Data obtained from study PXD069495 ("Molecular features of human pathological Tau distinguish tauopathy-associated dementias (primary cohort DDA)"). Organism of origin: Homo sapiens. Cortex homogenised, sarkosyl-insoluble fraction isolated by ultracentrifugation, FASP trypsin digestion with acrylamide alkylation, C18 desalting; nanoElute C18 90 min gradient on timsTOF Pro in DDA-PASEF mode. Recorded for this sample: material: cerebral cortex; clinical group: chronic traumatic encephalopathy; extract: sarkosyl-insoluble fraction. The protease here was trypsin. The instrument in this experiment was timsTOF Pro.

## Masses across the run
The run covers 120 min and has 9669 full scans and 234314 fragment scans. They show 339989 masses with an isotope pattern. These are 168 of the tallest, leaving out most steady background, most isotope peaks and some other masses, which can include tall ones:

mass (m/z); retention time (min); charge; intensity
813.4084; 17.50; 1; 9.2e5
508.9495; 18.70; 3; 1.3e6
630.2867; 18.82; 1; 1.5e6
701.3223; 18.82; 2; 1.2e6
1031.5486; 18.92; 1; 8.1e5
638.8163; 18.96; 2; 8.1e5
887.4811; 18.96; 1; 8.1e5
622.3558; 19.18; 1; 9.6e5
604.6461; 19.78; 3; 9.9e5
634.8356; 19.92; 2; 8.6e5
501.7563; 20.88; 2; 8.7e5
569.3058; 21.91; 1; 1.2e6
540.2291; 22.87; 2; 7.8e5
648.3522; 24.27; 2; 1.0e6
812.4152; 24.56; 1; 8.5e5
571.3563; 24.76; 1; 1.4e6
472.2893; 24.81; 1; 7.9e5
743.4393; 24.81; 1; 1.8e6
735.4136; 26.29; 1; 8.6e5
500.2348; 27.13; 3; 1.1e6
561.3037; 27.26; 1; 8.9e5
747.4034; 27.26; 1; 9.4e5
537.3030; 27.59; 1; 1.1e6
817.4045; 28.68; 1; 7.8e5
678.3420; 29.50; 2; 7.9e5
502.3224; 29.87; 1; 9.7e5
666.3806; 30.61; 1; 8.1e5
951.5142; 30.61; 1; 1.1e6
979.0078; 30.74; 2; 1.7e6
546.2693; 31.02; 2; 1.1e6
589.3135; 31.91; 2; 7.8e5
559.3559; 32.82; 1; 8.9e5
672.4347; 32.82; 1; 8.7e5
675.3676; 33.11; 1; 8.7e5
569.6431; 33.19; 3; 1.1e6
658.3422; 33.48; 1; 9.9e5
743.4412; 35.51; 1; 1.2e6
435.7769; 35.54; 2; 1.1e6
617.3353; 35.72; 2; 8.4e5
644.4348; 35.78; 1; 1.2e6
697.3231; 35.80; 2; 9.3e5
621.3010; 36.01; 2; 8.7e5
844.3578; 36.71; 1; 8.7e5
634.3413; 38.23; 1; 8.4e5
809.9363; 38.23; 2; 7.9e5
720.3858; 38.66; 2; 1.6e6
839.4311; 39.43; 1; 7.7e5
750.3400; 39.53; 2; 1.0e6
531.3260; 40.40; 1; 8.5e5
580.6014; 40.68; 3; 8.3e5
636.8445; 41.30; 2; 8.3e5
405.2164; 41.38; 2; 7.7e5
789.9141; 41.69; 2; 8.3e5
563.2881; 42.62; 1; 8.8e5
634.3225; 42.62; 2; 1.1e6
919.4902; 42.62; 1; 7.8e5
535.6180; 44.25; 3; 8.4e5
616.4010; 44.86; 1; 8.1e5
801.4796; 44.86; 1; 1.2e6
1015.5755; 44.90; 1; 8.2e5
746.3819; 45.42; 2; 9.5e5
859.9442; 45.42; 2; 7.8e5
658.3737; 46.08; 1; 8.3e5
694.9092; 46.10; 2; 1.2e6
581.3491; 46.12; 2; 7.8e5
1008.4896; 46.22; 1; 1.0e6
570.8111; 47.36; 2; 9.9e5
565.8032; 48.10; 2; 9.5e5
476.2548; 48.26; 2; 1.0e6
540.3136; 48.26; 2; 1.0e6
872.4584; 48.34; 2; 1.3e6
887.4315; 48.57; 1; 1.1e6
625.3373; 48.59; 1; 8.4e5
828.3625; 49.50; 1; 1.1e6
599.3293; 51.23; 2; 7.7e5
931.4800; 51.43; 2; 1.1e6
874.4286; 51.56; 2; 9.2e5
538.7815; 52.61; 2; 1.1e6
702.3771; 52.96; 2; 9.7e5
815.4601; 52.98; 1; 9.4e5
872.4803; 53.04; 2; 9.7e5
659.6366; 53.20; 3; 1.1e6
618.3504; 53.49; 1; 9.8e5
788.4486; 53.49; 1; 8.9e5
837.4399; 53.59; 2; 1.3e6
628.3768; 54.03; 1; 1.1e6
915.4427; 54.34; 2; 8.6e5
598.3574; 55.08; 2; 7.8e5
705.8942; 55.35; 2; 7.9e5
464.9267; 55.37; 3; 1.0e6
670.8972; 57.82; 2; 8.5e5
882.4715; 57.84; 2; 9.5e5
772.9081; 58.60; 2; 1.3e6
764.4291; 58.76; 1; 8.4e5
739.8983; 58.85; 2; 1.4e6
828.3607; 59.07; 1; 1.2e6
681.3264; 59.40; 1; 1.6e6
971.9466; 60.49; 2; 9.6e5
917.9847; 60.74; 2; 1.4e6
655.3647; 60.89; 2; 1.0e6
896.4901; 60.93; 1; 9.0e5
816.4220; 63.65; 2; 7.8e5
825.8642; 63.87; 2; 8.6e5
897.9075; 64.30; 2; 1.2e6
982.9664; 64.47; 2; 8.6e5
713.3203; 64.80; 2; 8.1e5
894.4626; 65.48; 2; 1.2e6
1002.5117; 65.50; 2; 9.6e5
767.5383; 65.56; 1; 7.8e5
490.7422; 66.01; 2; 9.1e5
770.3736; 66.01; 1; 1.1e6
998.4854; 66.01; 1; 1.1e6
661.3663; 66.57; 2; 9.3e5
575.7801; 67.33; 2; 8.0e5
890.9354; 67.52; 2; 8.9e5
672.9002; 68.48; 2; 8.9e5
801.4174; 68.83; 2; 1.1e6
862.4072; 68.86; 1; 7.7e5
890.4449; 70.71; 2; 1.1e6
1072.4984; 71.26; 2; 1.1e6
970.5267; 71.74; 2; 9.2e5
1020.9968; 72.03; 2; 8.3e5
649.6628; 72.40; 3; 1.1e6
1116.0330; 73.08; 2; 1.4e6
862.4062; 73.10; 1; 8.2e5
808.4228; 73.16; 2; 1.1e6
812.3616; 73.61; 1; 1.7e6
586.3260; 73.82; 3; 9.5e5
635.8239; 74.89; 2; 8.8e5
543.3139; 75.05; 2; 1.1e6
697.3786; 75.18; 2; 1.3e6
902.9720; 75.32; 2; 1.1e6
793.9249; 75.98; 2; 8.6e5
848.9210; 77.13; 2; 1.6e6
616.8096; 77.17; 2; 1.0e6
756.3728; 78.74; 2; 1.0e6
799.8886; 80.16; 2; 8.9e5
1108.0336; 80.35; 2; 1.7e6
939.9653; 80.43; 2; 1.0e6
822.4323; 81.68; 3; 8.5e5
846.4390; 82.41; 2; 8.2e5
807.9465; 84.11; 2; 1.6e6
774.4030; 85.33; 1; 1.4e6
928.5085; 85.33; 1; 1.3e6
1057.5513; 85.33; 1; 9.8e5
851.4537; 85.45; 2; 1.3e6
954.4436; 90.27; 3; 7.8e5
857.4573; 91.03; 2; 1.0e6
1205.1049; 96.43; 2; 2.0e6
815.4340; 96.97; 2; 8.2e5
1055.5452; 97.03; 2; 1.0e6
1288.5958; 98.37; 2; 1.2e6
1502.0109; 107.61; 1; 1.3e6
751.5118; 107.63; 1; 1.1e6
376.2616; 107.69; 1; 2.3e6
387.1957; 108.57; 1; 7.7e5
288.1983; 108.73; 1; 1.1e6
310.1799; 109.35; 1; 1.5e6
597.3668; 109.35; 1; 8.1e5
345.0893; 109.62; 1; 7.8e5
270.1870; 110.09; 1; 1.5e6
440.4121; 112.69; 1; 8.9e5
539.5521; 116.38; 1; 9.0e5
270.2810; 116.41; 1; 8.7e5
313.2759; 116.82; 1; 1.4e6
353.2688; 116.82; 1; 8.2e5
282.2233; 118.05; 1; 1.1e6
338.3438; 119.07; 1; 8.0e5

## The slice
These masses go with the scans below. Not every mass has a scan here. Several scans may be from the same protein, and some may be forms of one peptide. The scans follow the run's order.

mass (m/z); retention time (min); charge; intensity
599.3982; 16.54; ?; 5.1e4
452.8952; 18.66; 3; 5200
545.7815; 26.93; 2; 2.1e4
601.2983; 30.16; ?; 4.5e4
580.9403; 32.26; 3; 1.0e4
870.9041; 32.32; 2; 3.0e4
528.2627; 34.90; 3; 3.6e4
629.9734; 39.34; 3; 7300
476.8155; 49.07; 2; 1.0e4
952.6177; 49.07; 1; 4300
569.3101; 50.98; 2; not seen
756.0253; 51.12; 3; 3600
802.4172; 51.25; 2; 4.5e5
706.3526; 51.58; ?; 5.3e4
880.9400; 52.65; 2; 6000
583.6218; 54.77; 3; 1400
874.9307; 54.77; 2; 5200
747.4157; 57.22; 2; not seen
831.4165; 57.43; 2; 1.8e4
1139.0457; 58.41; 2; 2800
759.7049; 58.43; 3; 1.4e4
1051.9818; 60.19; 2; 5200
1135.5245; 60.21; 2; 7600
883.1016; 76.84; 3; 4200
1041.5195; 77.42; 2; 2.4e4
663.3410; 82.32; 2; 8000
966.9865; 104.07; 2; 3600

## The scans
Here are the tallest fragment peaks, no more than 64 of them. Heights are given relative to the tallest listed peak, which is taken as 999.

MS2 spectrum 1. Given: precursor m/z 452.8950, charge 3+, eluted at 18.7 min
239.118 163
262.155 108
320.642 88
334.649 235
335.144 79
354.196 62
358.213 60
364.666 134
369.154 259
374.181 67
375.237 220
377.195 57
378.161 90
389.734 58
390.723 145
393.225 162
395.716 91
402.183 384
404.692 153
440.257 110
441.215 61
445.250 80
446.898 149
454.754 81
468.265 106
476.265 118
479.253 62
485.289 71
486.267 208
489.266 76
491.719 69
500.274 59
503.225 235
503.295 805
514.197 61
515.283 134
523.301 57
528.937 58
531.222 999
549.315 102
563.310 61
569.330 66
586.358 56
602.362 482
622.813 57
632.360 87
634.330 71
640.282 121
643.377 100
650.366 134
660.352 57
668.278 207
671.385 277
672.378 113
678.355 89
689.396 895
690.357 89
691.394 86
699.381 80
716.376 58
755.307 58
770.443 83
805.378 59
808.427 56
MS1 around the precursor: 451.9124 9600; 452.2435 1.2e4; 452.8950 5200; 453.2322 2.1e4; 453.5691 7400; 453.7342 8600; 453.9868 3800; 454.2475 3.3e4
Sequence: QQYE[-18.0106]HSVQISR
Match probability: 80%
From: SEC14-like protein 2 (SEC14L2, O76054), if the peptide is right
Peak identities: 239.118 [b2-H2O], 262.155 [y2], 334.649 [b5²⁺], 358.213 [y3-NH3], 369.154 [b6-H2O²⁺], 375.237 [y3], 378.161 [b6²⁺], 402.183 [b3-H2O], 446.898 [prec-H2O³⁺], 485.289 [y4-H2O], 486.267 [y4-NH3], 491.719 [b8²⁺], 503.225 [a4], 503.295 [y4], 514.197 [b4-NH3], 531.222 [b4], 602.362 [y5], 640.282 [a5], 668.278 [b5], 671.385 [y6-H2O], 672.378 [y6-NH3], 689.396 [y6], 755.307 [b6], 808.427 [y7-H2O]

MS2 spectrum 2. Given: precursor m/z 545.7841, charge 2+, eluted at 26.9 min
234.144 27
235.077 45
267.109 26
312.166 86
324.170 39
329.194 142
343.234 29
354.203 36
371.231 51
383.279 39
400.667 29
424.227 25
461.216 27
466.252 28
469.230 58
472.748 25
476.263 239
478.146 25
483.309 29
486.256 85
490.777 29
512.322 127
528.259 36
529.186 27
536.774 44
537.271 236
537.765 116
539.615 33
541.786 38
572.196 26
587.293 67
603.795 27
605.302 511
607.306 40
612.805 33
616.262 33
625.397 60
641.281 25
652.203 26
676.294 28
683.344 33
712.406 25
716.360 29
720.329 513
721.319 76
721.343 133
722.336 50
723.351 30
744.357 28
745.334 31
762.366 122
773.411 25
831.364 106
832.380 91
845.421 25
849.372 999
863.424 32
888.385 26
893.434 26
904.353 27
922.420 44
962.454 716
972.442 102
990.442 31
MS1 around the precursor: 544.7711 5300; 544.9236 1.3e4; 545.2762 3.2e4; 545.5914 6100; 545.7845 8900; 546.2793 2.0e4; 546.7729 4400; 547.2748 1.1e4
Sequence: KLEDEFPGR
Match probability: 99%
From: Selenoprotein W (SELENOW, P63302)
Peak identities: 312.166 [y3-NH3], 329.194 [y3], 343.234 [a3], 354.203 [b3-NH3], 371.231 [b3], 469.230 [b4-NH3], 476.263 [y4], 486.256 [b4], 536.774 [prec-H2O²⁺], 537.271 [prec-NH3²⁺], 587.293 [y5-H2O], 605.302 [y5], 720.329 [y6], 744.357 [b6-H2O], 745.334 [b6-NH3], 762.366 [b6], 831.364 [y7-H2O], 849.372 [y7], 962.454 [y8]

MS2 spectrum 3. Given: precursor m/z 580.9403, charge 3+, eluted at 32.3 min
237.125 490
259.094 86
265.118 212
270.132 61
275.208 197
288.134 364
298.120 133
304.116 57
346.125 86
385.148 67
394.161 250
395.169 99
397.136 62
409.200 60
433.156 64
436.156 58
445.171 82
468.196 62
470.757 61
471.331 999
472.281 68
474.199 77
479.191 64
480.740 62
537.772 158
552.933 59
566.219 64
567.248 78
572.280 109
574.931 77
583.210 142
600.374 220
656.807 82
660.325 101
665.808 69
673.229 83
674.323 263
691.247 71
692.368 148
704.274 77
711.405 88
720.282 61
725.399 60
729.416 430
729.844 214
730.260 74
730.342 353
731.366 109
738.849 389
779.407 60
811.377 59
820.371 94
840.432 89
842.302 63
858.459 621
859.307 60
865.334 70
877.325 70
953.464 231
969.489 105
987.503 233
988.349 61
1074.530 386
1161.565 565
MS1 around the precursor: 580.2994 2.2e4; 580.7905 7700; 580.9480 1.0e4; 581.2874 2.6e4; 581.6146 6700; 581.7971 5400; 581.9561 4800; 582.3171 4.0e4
Sequence: TYEWSSEEEEPVKK
Match probability: 99%
From: Atlastin-1 (ATL1, Q8WXF7)
Peak identities: 237.125 [a2], 259.094 [int(EE)], 265.118 [b2], 275.208 [y2], 304.116 [int(SSE)], 346.125 [int(SEE)], 394.161 [b3], 433.156 [int(SSEE)], 471.331 [y4], 479.191 [int(YEW)], 537.772 [y9²⁺], 572.280 [y10-H2O²⁺], 574.931 [prec-H2O³⁺], 600.374 [y5], 665.808 [y11-NH3²⁺], 674.323 [y11²⁺], 711.405 [y6-H2O], 729.416 [y6], 729.844 [y12-H2O²⁺], 730.342 [y12-NH3²⁺], 738.849 [y12²⁺], 811.377 [y13-H2O²⁺], 820.371 [y13²⁺], 858.459 [y7], 865.334 [b7-H2O], 969.489 [y8-H2O], 987.503 [y8], 1074.530 [y9], 1161.565 [y10]

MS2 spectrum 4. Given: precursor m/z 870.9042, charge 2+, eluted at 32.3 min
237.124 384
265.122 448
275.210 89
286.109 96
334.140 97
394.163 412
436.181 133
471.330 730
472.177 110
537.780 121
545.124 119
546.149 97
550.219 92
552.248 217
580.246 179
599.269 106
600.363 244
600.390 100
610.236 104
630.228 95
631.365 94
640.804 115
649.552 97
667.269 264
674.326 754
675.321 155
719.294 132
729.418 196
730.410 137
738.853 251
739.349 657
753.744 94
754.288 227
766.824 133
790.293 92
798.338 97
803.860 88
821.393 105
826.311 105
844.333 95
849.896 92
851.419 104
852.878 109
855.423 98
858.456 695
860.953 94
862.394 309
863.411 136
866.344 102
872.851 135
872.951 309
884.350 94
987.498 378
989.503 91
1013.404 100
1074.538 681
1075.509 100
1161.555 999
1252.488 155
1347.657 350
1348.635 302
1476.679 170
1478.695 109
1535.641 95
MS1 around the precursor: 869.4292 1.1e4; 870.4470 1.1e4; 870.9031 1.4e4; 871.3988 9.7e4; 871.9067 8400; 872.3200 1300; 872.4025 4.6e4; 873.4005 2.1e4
The same neutral mass as scan 3, in a different charge state and at about the same time. Shared peaks include that scan's y6, y7, y8, y9, y9²⁺, y10, y11²⁺ and y12²⁺.
Sequence: TYEWSSEEEEPVKK
Match probability: 99%
From: Atlastin-1 (ATL1, Q8WXF7)
Peak identities: 237.124 [a2], 265.122 [b2], 275.210 [y2], 394.163 [b3], 471.330 [y4], 537.780 [y9²⁺], 552.248 [a4], 580.246 [b4], 600.363 [y5], 667.269 [b5], 674.326 [y11²⁺], 729.418 [y6], 738.853 [y12²⁺], 858.456 [y7], 862.394 [prec-NH3²⁺], 987.498 [y8], 1074.538 [y9], 1161.555 [y10], 1252.488 [b10-H2O], 1347.657 [y11], 1476.679 [y12]

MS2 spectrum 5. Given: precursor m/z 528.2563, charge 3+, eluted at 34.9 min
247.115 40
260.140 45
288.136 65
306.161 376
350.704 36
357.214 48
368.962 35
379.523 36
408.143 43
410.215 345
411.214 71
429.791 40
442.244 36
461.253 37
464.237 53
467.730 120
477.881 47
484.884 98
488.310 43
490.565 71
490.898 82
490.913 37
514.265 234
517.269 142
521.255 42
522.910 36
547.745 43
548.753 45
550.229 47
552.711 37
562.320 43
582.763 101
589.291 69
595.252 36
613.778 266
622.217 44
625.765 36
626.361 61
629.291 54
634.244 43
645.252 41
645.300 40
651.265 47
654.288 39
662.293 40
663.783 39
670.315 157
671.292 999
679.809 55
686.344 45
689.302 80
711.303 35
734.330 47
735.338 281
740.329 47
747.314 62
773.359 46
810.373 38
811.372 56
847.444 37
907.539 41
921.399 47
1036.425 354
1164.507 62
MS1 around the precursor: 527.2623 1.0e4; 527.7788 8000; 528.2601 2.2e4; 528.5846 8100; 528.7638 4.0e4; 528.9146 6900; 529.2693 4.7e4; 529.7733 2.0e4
Sequence: LKDYEDLREDMR
Match probability: 99%
From: Laminin subunit gamma-1 (LAMC1, P11047)
Peak identities: 306.161 [y2], 357.214 [b3], 408.143 [int(DYE)], 410.215 [y6²⁺], 467.730 [y7²⁺], 490.565 [y11³⁺], 490.898 [y11³⁺ isotope], 514.265 [int(EDLR)], 517.269 [b8²⁺], 550.229 [y4], 613.778 [y9²⁺], 662.293 [y10-H2O²⁺], 671.292 [y10²⁺], 689.302 [y5-NH3], 735.338 [y11²⁺], 747.314 [b6-NH3]

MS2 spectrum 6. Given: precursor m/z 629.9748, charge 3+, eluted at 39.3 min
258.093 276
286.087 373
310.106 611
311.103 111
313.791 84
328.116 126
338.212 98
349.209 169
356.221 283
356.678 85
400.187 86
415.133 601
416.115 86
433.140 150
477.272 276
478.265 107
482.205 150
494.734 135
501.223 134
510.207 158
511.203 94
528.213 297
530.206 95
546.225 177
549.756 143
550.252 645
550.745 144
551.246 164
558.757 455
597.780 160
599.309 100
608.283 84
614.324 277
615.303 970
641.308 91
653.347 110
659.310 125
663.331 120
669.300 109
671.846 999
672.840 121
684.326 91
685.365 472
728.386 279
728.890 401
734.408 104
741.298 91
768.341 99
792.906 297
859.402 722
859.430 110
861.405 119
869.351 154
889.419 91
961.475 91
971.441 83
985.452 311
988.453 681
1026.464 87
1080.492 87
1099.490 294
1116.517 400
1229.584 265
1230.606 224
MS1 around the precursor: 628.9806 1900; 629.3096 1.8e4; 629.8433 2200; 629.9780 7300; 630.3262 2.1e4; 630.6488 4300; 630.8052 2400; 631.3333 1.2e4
Sequence: EC[+71.0371]ELLLQEC[+71.0371]AHQTTK
Match probability: 99%
From: SEC14-like protein 2 (SEC14L2, O76054)
Peak identities: 286.087 [b2-H2O], 349.209 [y3], 356.221 [int(ELL)], 415.133 [b3-H2O], 433.140 [b3], 477.272 [y4], 494.734 [y8²⁺], 528.213 [b4-H2O], 546.225 [b4], 549.756 [y9-H2O²⁺], 550.252 [y9-NH3²⁺], 558.757 [y9²⁺], 614.324 [y5], 615.303 [y10²⁺], 641.308 [b5-H2O], 659.310 [b5], 663.331 [y11-NH3²⁺], 671.846 [y11²⁺], 685.365 [y6], 728.386 [y12²⁺], 728.890 [y12²⁺ isotope], 792.906 [y13²⁺], 859.402 [y7], 971.441 [y8-NH3], 988.453 [y8], 1099.490 [y9-NH3], 1116.517 [y9], 1229.584 [y10]

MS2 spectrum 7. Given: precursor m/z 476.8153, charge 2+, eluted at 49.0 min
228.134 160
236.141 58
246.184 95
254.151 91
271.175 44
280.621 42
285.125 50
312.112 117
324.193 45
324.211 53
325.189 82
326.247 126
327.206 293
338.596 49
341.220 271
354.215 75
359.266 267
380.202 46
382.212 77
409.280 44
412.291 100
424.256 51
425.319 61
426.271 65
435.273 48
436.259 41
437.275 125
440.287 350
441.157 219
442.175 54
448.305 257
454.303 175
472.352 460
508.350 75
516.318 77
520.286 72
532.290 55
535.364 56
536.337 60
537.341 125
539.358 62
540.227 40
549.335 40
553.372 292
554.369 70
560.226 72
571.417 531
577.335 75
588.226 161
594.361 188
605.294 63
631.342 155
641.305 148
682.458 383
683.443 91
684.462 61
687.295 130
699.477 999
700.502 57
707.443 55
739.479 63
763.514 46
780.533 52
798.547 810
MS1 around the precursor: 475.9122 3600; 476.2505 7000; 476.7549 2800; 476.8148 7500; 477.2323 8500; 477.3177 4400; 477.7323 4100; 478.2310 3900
Sequence: GPVQVLIVK
Match probability: 99%
From: Atlastin-1 (ATL1, Q8WXF7)
Peak identities: 228.134 [int(VQ)], 236.141 [b3-H2O], 246.184 [y2], 254.151 [b3], 325.189 [int(PVQ)], 326.247 [int(VLI)], 327.206 [int(VQV)], 341.220 [int(QVL)], 354.215 [a4], 359.266 [y3], 382.212 [b4], 424.256 [int(PVQV)], 440.287 [int(VQVL)], 448.305 [y8²⁺], 454.303 [int(QVLI)], 472.352 [y4], 537.341 [int(PVQVL)], 571.417 [y5], 577.335 [b6-NH3], 594.361 [b6], 682.458 [y6-NH3], 699.477 [y6], 707.443 [b7], 798.547 [y7]

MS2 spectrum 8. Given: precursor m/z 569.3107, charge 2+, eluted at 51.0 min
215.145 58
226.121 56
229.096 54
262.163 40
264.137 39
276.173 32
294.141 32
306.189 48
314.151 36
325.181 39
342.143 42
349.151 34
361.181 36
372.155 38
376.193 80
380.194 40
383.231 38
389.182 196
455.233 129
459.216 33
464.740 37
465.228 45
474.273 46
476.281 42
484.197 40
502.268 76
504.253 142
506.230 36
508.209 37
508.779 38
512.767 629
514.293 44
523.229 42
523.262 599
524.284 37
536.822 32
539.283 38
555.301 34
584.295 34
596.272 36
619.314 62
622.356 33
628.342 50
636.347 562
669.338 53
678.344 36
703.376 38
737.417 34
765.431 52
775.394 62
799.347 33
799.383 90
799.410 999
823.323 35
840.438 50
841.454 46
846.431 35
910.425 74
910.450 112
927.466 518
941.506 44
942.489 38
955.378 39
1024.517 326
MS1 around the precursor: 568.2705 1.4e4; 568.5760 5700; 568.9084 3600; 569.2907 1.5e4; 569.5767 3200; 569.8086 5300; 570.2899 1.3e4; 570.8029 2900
Sequence: LPQYIFNSR
Match probability: 99%
From: Eukaryotic translation initiation factor 5B (EIF5B, O60841)
Peak identities: 349.151 [int(FNS)], 376.193 [y3], 389.182 [int(PQY)], 455.233 [y7-H2O²⁺], 474.273 [a4], 502.268 [b4], 504.253 [y8-NH3²⁺], 506.230 [y4-NH3], 512.767 [y8²⁺], 523.262 [y4], 619.314 [y5-NH3], 636.347 [y5], 799.410 [y6], 910.450 [y7-NH3], 927.466 [y7], 1024.517 [y8]

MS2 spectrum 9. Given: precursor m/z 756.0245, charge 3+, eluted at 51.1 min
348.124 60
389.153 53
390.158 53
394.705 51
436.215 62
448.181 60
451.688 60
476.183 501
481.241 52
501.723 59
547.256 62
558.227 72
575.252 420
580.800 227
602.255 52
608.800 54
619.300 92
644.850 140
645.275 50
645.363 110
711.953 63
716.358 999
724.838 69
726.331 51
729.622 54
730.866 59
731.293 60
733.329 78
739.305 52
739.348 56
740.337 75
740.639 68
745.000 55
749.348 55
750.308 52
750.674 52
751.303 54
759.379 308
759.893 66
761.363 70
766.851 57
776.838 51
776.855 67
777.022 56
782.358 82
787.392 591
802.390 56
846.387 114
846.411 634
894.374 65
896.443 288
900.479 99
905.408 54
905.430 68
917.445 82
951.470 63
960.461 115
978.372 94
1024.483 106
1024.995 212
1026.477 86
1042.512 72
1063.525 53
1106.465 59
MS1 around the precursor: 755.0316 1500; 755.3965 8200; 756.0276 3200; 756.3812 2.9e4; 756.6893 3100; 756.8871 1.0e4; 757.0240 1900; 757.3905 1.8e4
Sequence: SMEQVC[+71.0371]GGDKPYIAPSDLER
Match probability: 99%
From: Atlastin-2 (ATL2, Q8NHH9)
Peak identities: 348.124 [b3], 476.183 [b4], 547.256 [a5], 558.227 [b5-NH3], 575.252 [b5], 580.800 [y10²⁺], 602.255 [b11²⁺], 619.300 [y5], 644.850 [y11²⁺], 716.358 [y6], 730.866 [y13²⁺], 731.293 [b6-H2O], 740.337 [b13²⁺], 759.379 [y14²⁺], 766.851 [b14-H2O²⁺], 787.392 [y7], 846.411 [y15²⁺], 900.479 [y8], 951.470 [y17-NH3²⁺], 978.372 [b9], 1024.483 [y18²⁺], 1063.525 [y9], 1106.465 [b10]

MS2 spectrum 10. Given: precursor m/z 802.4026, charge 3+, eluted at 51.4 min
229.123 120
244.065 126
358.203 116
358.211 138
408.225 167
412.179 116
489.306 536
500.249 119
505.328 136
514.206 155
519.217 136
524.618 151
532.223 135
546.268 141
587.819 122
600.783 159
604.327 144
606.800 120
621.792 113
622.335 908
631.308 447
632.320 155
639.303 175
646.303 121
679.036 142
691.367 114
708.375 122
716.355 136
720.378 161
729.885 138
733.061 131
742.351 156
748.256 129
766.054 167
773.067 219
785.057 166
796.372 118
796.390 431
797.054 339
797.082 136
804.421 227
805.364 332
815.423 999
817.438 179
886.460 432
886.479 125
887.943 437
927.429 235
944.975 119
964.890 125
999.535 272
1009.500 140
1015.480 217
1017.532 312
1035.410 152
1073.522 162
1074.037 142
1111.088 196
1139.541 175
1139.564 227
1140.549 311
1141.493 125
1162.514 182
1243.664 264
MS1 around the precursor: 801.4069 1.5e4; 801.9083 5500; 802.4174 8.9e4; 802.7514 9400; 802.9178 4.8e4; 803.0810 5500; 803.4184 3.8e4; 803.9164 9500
Sequence: KMEEIC[+71.0371]GGDKPFLAPNDLQTK
Match probability: 99%
From: Atlastin-1 (ATL1, Q8WXF7)
Peak identities: 358.211 [y3-H2O], 489.306 [y4], 604.327 [y5], 622.335 [y11²⁺], 631.308 [b5], 796.390 [prec-H2O³⁺], 805.364 [b6], 815.423 [y7], 886.460 [y8], 887.943 [y16²⁺], 999.535 [y9], 1015.480 [b18²⁺], 1073.522 [y19²⁺], 1162.514 [b10], 1243.664 [y11]

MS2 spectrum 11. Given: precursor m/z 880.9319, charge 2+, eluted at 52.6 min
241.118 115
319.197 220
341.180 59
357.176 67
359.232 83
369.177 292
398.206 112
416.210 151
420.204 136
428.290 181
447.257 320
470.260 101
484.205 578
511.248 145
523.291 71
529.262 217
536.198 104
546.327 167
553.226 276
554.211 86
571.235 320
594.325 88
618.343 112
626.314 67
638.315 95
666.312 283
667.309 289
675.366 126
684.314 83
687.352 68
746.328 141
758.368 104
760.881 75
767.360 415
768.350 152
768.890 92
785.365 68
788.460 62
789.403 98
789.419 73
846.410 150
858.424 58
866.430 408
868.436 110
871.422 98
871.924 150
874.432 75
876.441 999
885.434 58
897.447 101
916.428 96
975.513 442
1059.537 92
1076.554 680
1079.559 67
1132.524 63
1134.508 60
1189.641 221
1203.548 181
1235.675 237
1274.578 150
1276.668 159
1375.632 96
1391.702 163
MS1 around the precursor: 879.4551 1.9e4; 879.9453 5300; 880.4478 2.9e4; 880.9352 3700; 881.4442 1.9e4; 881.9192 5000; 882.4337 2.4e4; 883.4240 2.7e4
Sequence: unknown
Some peaks fit a peptide that may have been co-isolated: LSSVTAADTAVYYC[+71.0371]AR (2+), giving 420.204 [y3], 746.328 [y5], 1203.548 [y10], 1274.578 [y11], 1375.632 [y12]

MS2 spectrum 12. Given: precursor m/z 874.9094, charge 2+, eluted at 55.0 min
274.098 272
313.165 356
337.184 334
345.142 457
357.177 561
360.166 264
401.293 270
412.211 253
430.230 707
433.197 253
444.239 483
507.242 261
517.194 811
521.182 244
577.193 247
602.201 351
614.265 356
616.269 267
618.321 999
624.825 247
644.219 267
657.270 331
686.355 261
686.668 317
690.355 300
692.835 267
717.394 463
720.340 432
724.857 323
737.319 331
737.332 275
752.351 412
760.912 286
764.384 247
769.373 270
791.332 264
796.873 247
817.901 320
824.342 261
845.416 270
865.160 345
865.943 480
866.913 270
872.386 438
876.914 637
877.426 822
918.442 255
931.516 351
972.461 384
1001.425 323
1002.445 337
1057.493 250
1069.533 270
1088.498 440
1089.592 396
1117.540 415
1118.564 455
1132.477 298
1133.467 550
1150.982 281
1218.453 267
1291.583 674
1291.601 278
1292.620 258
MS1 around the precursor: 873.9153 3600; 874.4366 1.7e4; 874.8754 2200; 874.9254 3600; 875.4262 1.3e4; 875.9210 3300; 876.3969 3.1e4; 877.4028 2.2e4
Sequence: AADSIC[+71.0371]DGDLVDSQIR
Match probability: 90%
From: Replication factor C subunit 1 (RFC1, P35251)
Peak identities: 345.142 [b4], 614.265 [b6-H2O], 618.321 [y5], 717.394 [y6], 1117.540 [y10], 1291.601 [y11]

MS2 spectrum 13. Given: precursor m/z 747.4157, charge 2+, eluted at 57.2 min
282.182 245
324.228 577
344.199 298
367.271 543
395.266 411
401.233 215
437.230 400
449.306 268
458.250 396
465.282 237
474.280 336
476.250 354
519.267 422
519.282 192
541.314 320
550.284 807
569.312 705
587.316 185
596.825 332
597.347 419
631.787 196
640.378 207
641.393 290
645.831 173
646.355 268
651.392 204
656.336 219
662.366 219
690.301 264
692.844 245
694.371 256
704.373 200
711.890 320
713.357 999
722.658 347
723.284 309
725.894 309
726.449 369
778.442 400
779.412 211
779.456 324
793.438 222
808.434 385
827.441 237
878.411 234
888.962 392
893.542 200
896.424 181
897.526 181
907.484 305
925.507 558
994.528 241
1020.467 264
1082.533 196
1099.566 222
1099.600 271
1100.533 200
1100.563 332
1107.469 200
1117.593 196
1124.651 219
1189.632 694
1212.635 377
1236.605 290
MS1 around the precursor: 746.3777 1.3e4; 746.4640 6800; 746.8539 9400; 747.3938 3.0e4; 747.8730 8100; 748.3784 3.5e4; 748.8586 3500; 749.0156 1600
Sequence: APIIC[+71.0371]VLGHVDTGK
Match probability: 99%
From: Eukaryotic translation initiation factor 5B (EIF5B, O60841)
Peak identities: 282.182 [b3], 324.228 [int(PII)], 367.271 [a4], 395.266 [b4], 519.282 [y5], 541.314 [a5], 550.284 [y10²⁺], 569.312 [b5], 597.347 [int(PIIC[+71.0371]V)], 656.336 [y6], 711.890 [y13²⁺], 713.357 [y7], 808.434 [y8-H2O], 907.484 [y9-H2O], 925.507 [y9], 1082.533 [y10-NH3], 1099.566 [y10], 1189.632 [b11], 1212.635 [y11]

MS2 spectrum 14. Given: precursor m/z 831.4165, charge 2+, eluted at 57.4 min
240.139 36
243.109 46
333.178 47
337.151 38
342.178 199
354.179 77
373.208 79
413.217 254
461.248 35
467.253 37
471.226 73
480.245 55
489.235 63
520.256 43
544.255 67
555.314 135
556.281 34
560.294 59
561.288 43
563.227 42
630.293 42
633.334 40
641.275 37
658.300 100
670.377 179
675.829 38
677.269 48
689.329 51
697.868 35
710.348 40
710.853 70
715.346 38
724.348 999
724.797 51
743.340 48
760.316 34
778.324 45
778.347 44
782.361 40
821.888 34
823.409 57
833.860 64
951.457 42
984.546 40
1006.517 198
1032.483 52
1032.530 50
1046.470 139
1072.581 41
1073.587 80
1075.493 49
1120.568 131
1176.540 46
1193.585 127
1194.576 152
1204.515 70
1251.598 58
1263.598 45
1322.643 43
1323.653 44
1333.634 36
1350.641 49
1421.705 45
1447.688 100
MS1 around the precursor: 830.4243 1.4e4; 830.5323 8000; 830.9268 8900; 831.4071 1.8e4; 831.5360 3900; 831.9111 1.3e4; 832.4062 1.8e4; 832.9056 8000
Sequence: TLPSGC[+71.0371]FNTPSIEKP
Match probability: 99%
From: Laminin subunit gamma-1 (LAMC1, P11047)
Peak identities: 373.208 [y3], 555.314 [y5-H2O], 563.227 [int(PSGC[+71.0371]F)], 630.293 [b6], 670.377 [y6], 675.829 [y12²⁺], 677.269 [int(PSGC[+71.0371]FN)], 715.346 [y13-H2O²⁺], 724.348 [y13²⁺], 1032.530 [y9], 1176.540 [b11], 1263.598 [y11], 1350.641 [y12], 1447.688 [y13]
Further peaks fit a co-eluting peptide: NQVAMNPTNTIFDAK (2+), giving 243.109 [b2], 333.178 [y3], 342.178 [b3], 413.217 [b4], 480.245 [y4], 544.255 [b5], 658.300 [b6], 1006.517 [y9], 1120.568 [y10], 1251.598 [y11], 1322.643 [y12], 1421.705 [y13]

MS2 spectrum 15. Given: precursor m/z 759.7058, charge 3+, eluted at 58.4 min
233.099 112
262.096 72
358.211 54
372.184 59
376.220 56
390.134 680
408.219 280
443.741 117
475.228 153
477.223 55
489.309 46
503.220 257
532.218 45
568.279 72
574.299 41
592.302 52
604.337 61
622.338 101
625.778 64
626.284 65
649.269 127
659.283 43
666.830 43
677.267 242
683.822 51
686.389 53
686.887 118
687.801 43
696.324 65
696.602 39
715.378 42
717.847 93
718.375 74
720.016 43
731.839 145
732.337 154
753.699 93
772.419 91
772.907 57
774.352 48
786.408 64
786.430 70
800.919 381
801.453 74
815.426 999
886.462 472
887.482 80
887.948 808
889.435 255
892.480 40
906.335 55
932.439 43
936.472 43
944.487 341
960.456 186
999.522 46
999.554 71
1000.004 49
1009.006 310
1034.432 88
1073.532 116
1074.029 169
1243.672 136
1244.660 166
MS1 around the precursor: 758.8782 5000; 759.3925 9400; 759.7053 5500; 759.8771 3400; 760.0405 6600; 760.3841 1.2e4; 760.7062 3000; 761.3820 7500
Relative to scan 10, this peptide measures about 128.09 Da lighter. Shared peaks include that scan's y5, y7, y8, y9, y11, y11²⁺, y16²⁺ and y19²⁺. Shifted by that mass: that scan's b5 to 503.220 (b4 here), b6 to 677.267 (b5 here), b10 to 1034.432 (b9 here).
Sequence: MEEIC[+71.0371]GGDKPFLAPNDLQTK
Match probability: 99%
From: Atlastin-1 (ATL1, Q8WXF7)
Peak identities: 233.099 [a2], 358.211 [y3-H2O], 376.220 [y3], 390.134 [b3], 408.219 [y7²⁺], 443.741 [y8²⁺], 489.309 [y4], 503.220 [b4], 568.279 [int(PNDLQ)], 604.337 [y5], 622.338 [y11²⁺], 649.269 [a5], 677.267 [b5], 686.389 [y12²⁺], 687.801 [b12-NH3²⁺], 696.324 [b12²⁺], 718.375 [y6], 731.839 [b13²⁺], 732.337 [b13²⁺ isotope], 753.699 [prec-H2O³⁺], 772.419 [y14²⁺], 800.919 [y15²⁺], 815.426 [y7], 886.462 [y8], 887.948 [y16²⁺], 906.335 [b8], 944.487 [y17²⁺], 999.554 [y9], 1000.004 [y18-H2O²⁺], 1009.006 [y18²⁺], 1034.432 [b9], 1073.532 [y19²⁺], 1074.029 [y19²⁺ isotope], 1243.672 [y11]

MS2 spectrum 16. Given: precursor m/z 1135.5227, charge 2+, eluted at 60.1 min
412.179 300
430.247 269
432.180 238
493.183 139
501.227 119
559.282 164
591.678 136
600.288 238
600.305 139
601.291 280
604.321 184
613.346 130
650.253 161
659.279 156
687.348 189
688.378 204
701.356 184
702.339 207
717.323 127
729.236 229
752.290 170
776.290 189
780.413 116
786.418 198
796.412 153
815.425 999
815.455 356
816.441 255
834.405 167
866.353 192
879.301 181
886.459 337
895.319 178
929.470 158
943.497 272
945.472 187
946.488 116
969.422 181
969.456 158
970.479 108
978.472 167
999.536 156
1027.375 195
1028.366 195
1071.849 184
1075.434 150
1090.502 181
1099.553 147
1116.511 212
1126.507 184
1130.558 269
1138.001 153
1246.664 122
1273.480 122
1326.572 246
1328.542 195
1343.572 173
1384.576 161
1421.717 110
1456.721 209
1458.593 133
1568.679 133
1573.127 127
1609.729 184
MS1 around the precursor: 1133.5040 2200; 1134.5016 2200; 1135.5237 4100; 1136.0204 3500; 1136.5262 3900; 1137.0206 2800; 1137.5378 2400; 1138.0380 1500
Sequence: M[+15.9949]EEIC[+47.9847]GGDKPFLAPNDLQTK
Match probability: 30%
From: Atlastin-1 (ATL1, Q8WXF7), if the peptide is right
Peak identities: 604.321 [y5], 701.356 [y6-NH3], 815.425 [y7], 886.459 [y8], 999.536 [y9], 1027.375 [b9], 1126.507 [prec-H2O²⁺], 1384.576 [b12]

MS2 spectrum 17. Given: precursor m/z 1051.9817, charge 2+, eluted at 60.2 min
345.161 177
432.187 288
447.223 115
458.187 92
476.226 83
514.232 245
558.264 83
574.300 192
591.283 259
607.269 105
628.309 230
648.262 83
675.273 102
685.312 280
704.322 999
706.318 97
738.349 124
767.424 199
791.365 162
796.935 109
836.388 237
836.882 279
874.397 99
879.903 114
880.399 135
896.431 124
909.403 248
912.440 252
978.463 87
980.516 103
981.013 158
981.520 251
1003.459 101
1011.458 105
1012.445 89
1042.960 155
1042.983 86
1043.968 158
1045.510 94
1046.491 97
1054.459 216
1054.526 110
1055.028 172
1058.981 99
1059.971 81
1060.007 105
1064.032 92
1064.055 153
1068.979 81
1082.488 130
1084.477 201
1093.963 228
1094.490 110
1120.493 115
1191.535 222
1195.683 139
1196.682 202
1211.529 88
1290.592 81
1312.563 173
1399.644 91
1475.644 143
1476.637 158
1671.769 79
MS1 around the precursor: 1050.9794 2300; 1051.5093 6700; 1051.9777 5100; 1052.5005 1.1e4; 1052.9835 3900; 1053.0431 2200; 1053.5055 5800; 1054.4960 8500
Sequence: SWASPVYTEADGTFSSNQR
Match probability: 99%
From: LIM domain only protein 7 (LMO7, Q8WWI1)
Peak identities: 345.161 [b3], 432.187 [b4], 447.223 [int(SPVY)], 591.283 [y5], 628.309 [b6], 738.349 [y6], 791.365 [b7], 836.388 [y15²⁺], 836.882 [y15²⁺ isotope], 874.397 [b8-H2O], 879.903 [y16²⁺], 880.399 [y16²⁺ isotope], 896.431 [y8], 1003.459 [b9-H2O], 1011.458 [y9], 1042.960 [prec-H2O²⁺], 1082.488 [y10], 1211.529 [y11], 1312.563 [y12], 1475.644 [y13], 1476.637 [y13 isotope], 1671.769 [y15]

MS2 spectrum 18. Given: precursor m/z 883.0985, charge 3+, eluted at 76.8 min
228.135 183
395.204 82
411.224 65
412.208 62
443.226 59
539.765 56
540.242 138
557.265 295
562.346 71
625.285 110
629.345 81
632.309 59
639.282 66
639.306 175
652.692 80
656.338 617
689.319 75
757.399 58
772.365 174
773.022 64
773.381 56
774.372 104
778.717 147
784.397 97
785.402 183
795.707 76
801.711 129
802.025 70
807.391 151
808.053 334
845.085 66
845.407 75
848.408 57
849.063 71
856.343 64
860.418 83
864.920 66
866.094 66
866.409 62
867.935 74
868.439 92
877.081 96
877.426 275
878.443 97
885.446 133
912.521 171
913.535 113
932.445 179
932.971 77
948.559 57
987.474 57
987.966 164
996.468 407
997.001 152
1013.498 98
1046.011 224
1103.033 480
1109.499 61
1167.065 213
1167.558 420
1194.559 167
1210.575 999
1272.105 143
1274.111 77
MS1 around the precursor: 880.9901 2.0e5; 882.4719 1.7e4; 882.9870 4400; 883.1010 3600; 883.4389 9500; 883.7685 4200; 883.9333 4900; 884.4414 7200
Sequence: NLSQNVQEDDLQHLQLFTEYGR
Match probability: 99%
From: Atlastin-1 (ATL1, Q8WXF7)
Peak identities: 228.135 [b2], 395.204 [y3], 443.226 [b4], 540.242 [b5-NH3], 557.265 [b5], 625.285 [y5], 639.306 [b6-NH3], 656.338 [b6], 772.365 [y6], 784.397 [b7], 807.391 [y20³⁺], 845.085 [y21³⁺], 867.935 [y14²⁺], 868.439 [y14²⁺ isotope], 877.081 [prec-H2O³⁺], 877.426 [prec-NH3³⁺], 885.446 [y7], 932.445 [y15²⁺], 987.474 [y16-H2O²⁺], 987.966 [y16-NH3²⁺], 996.468 [y16²⁺], 1013.498 [y8], 1046.011 [y17²⁺], 1103.033 [y18²⁺], 1167.065 [y19²⁺], 1167.558 [y19²⁺ isotope], 1210.575 [y20²⁺]

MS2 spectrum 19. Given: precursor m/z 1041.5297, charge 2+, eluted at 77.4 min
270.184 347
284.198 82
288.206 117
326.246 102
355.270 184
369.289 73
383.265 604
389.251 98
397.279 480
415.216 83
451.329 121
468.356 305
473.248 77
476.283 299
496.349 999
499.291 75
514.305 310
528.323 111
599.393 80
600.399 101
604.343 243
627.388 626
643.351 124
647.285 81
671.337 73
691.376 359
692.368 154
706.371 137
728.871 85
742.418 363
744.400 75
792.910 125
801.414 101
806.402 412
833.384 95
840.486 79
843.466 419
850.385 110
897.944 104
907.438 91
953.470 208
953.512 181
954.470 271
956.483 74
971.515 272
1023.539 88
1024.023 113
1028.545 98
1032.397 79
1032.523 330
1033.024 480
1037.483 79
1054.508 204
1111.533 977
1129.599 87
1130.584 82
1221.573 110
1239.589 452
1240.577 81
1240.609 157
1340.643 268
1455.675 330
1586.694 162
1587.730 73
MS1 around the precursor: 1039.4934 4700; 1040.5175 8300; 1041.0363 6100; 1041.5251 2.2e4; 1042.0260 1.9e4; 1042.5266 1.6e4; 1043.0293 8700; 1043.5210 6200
Sequence: VAVLLMDTQGTFDSQSTLR
Match probability: 99%
From: Atlastin-1 (ATL1, Q8WXF7)
Peak identities: 270.184 [b3], 284.198 [int(AVL)], 288.206 [y2], 326.246 [int(VLL)], 355.270 [a4], 383.265 [b4], 389.251 [y3], 397.279 [int(AVLL)], 468.356 [a5], 476.283 [y4], 496.349 [b5], 599.393 [a6], 604.343 [y5], 627.388 [b6], 691.376 [y6], 742.418 [b7], 806.402 [y7], 843.466 [b8], 897.944 [y16-H2O²⁺], 953.470 [y8], 953.512 [b9-H2O], 956.483 [y17²⁺], 971.515 [b9], 1028.545 [b10], 1032.523 [prec-H2O²⁺], 1033.024 [prec-NH3²⁺], 1037.483 [y9-NH3], 1054.508 [y9], 1111.533 [y10], 1129.599 [b11], 1221.573 [y11-H2O], 1239.589 [y11], 1340.643 [y12], 1455.675 [y13], 1586.694 [y14]

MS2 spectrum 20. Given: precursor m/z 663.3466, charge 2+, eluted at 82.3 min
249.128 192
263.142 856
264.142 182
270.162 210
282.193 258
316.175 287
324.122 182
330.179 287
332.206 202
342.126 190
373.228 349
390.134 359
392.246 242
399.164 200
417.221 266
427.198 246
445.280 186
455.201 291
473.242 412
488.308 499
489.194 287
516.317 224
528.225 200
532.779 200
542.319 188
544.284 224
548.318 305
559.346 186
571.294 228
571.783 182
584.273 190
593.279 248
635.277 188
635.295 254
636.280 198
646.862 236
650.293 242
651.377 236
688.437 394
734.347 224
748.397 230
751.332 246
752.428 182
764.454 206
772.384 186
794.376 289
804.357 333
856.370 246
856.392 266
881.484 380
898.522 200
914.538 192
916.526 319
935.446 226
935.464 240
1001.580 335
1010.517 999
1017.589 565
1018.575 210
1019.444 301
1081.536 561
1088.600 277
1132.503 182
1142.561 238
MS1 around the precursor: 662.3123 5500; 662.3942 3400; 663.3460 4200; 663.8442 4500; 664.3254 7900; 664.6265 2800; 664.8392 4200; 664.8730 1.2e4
Sequence: LAMEETFLKPF
Match probability: 99%
From: Atlastin-1 (ATL1, Q8WXF7)
Peak identities: 263.142 [y2], 316.175 [b3], 373.228 [y3-H2O], 390.134 [int(MEE)], 427.198 [b4-H2O], 571.294 [y9²⁺], 651.377 [y5], 752.428 [y6], 804.357 [b7-H2O], 881.484 [y7], 935.446 [b8], 1010.517 [y8]

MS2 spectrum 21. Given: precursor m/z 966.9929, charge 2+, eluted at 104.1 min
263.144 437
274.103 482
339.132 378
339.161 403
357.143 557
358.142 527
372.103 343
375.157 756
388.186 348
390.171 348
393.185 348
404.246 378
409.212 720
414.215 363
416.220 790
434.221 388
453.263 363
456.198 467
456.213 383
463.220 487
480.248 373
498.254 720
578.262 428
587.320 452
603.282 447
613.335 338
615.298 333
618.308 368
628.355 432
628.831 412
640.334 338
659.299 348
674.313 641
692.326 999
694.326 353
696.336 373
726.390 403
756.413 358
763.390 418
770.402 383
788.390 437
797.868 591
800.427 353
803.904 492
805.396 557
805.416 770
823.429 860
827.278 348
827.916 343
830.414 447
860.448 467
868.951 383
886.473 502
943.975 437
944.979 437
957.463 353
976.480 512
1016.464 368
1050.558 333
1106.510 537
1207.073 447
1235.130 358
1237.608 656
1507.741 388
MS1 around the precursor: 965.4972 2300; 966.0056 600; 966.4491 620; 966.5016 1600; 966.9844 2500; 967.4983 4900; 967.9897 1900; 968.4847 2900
Sequence: DSATVFALSTMISSIQVY
Match probability: 80%
From: Atlastin-1 (ATL1, Q8WXF7), if the peptide is right
Peak identities: 274.103 [b3], 357.143 [b4-H2O], 375.157 [b4], 409.212 [y3], 456.213 [b5-H2O], 603.282 [b6-H2O], 674.313 [b7-H2O], 692.326 [b7], 805.416 [b8], 1106.510 [b11-H2O], 1237.608 [b12]

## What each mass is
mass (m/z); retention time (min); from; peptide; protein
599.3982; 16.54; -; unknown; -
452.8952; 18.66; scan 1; QQYE[-18.0106]HSVQISR (uncertain); SEC14L2, if the peptide is right
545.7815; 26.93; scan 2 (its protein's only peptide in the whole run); KLEDEFPGR; SELENOW (rests on one peptide)
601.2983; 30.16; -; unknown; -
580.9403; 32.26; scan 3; TYEWSSEEEEPVKK; ATL1
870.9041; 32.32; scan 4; TYEWSSEEEEPVKK; ATL1
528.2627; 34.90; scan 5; LKDYEDLREDMR; LAMC1
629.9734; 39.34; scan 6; EC[+71.0371]ELLLQEC[+71.0371]AHQTTK; SEC14L2
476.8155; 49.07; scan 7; GPVQVLIVK; ATL1
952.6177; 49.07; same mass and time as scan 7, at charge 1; GPVQVLIVK; ATL1
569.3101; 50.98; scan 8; LPQYIFNSR; EIF5B
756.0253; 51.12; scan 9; SMEQVC[+71.0371]GGDKPYIAPSDLER; ATL2
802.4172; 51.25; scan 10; KMEEIC[+71.0371]GGDKPFLAPNDLQTK; ATL1
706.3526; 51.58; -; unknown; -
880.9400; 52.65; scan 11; unknown; -
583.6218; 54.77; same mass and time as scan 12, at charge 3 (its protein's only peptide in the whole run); AADSIC[+71.0371]DGDLVDSQIR; RFC1 (rests on one peptide)
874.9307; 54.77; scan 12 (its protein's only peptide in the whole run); AADSIC[+71.0371]DGDLVDSQIR; RFC1 (rests on one peptide)
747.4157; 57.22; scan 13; APIIC[+71.0371]VLGHVDTGK; EIF5B
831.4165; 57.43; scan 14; TLPSGC[+71.0371]FNTPSIEKP; LAMC1
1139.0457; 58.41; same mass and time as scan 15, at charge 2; MEEIC[+71.0371]GGDKPFLAPNDLQTK; ATL1
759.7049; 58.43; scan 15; MEEIC[+71.0371]GGDKPFLAPNDLQTK; ATL1
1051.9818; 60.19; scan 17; SWASPVYTEADGTFSSNQR; LMO7
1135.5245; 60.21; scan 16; M[+15.9949]EEIC[+47.9847]GGDKPFLAPNDLQTK (only a guess); ATL1, if the peptide is right
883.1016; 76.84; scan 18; NLSQNVQEDDLQHLQLFTEYGR; ATL1
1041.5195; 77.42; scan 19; VAVLLMDTQGTFDSQSTLR; ATL1
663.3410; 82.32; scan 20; LAMEETFLKPF; ATL1
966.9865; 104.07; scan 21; DSATVFALSTMISSIQVY (uncertain); ATL1, if the peptide is right

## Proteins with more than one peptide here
- Scans 3, 4, 7, 10, 15, 18, 19 and 20: 7 peptides of Atlastin-1 (ATL1, Q8WXF7). These scans cover residues 18-31, 33-41, 140-158, 177-209 and 370-390 of its 558 residues. Scans 16 and 21 may belong here too.
- Scans 5 and 14: 2 peptides of Laminin subunit gamma-1 (LAMC1, P11047). These scans cover residues 1304-1315 and 1595-1609 of its 1609 residues.
- Scans 8 and 13: 2 peptides of Eukaryotic translation initiation factor 5B (EIF5B, O60841). These scans cover residues 631-644 and 1097-1105 of its 1220 residues.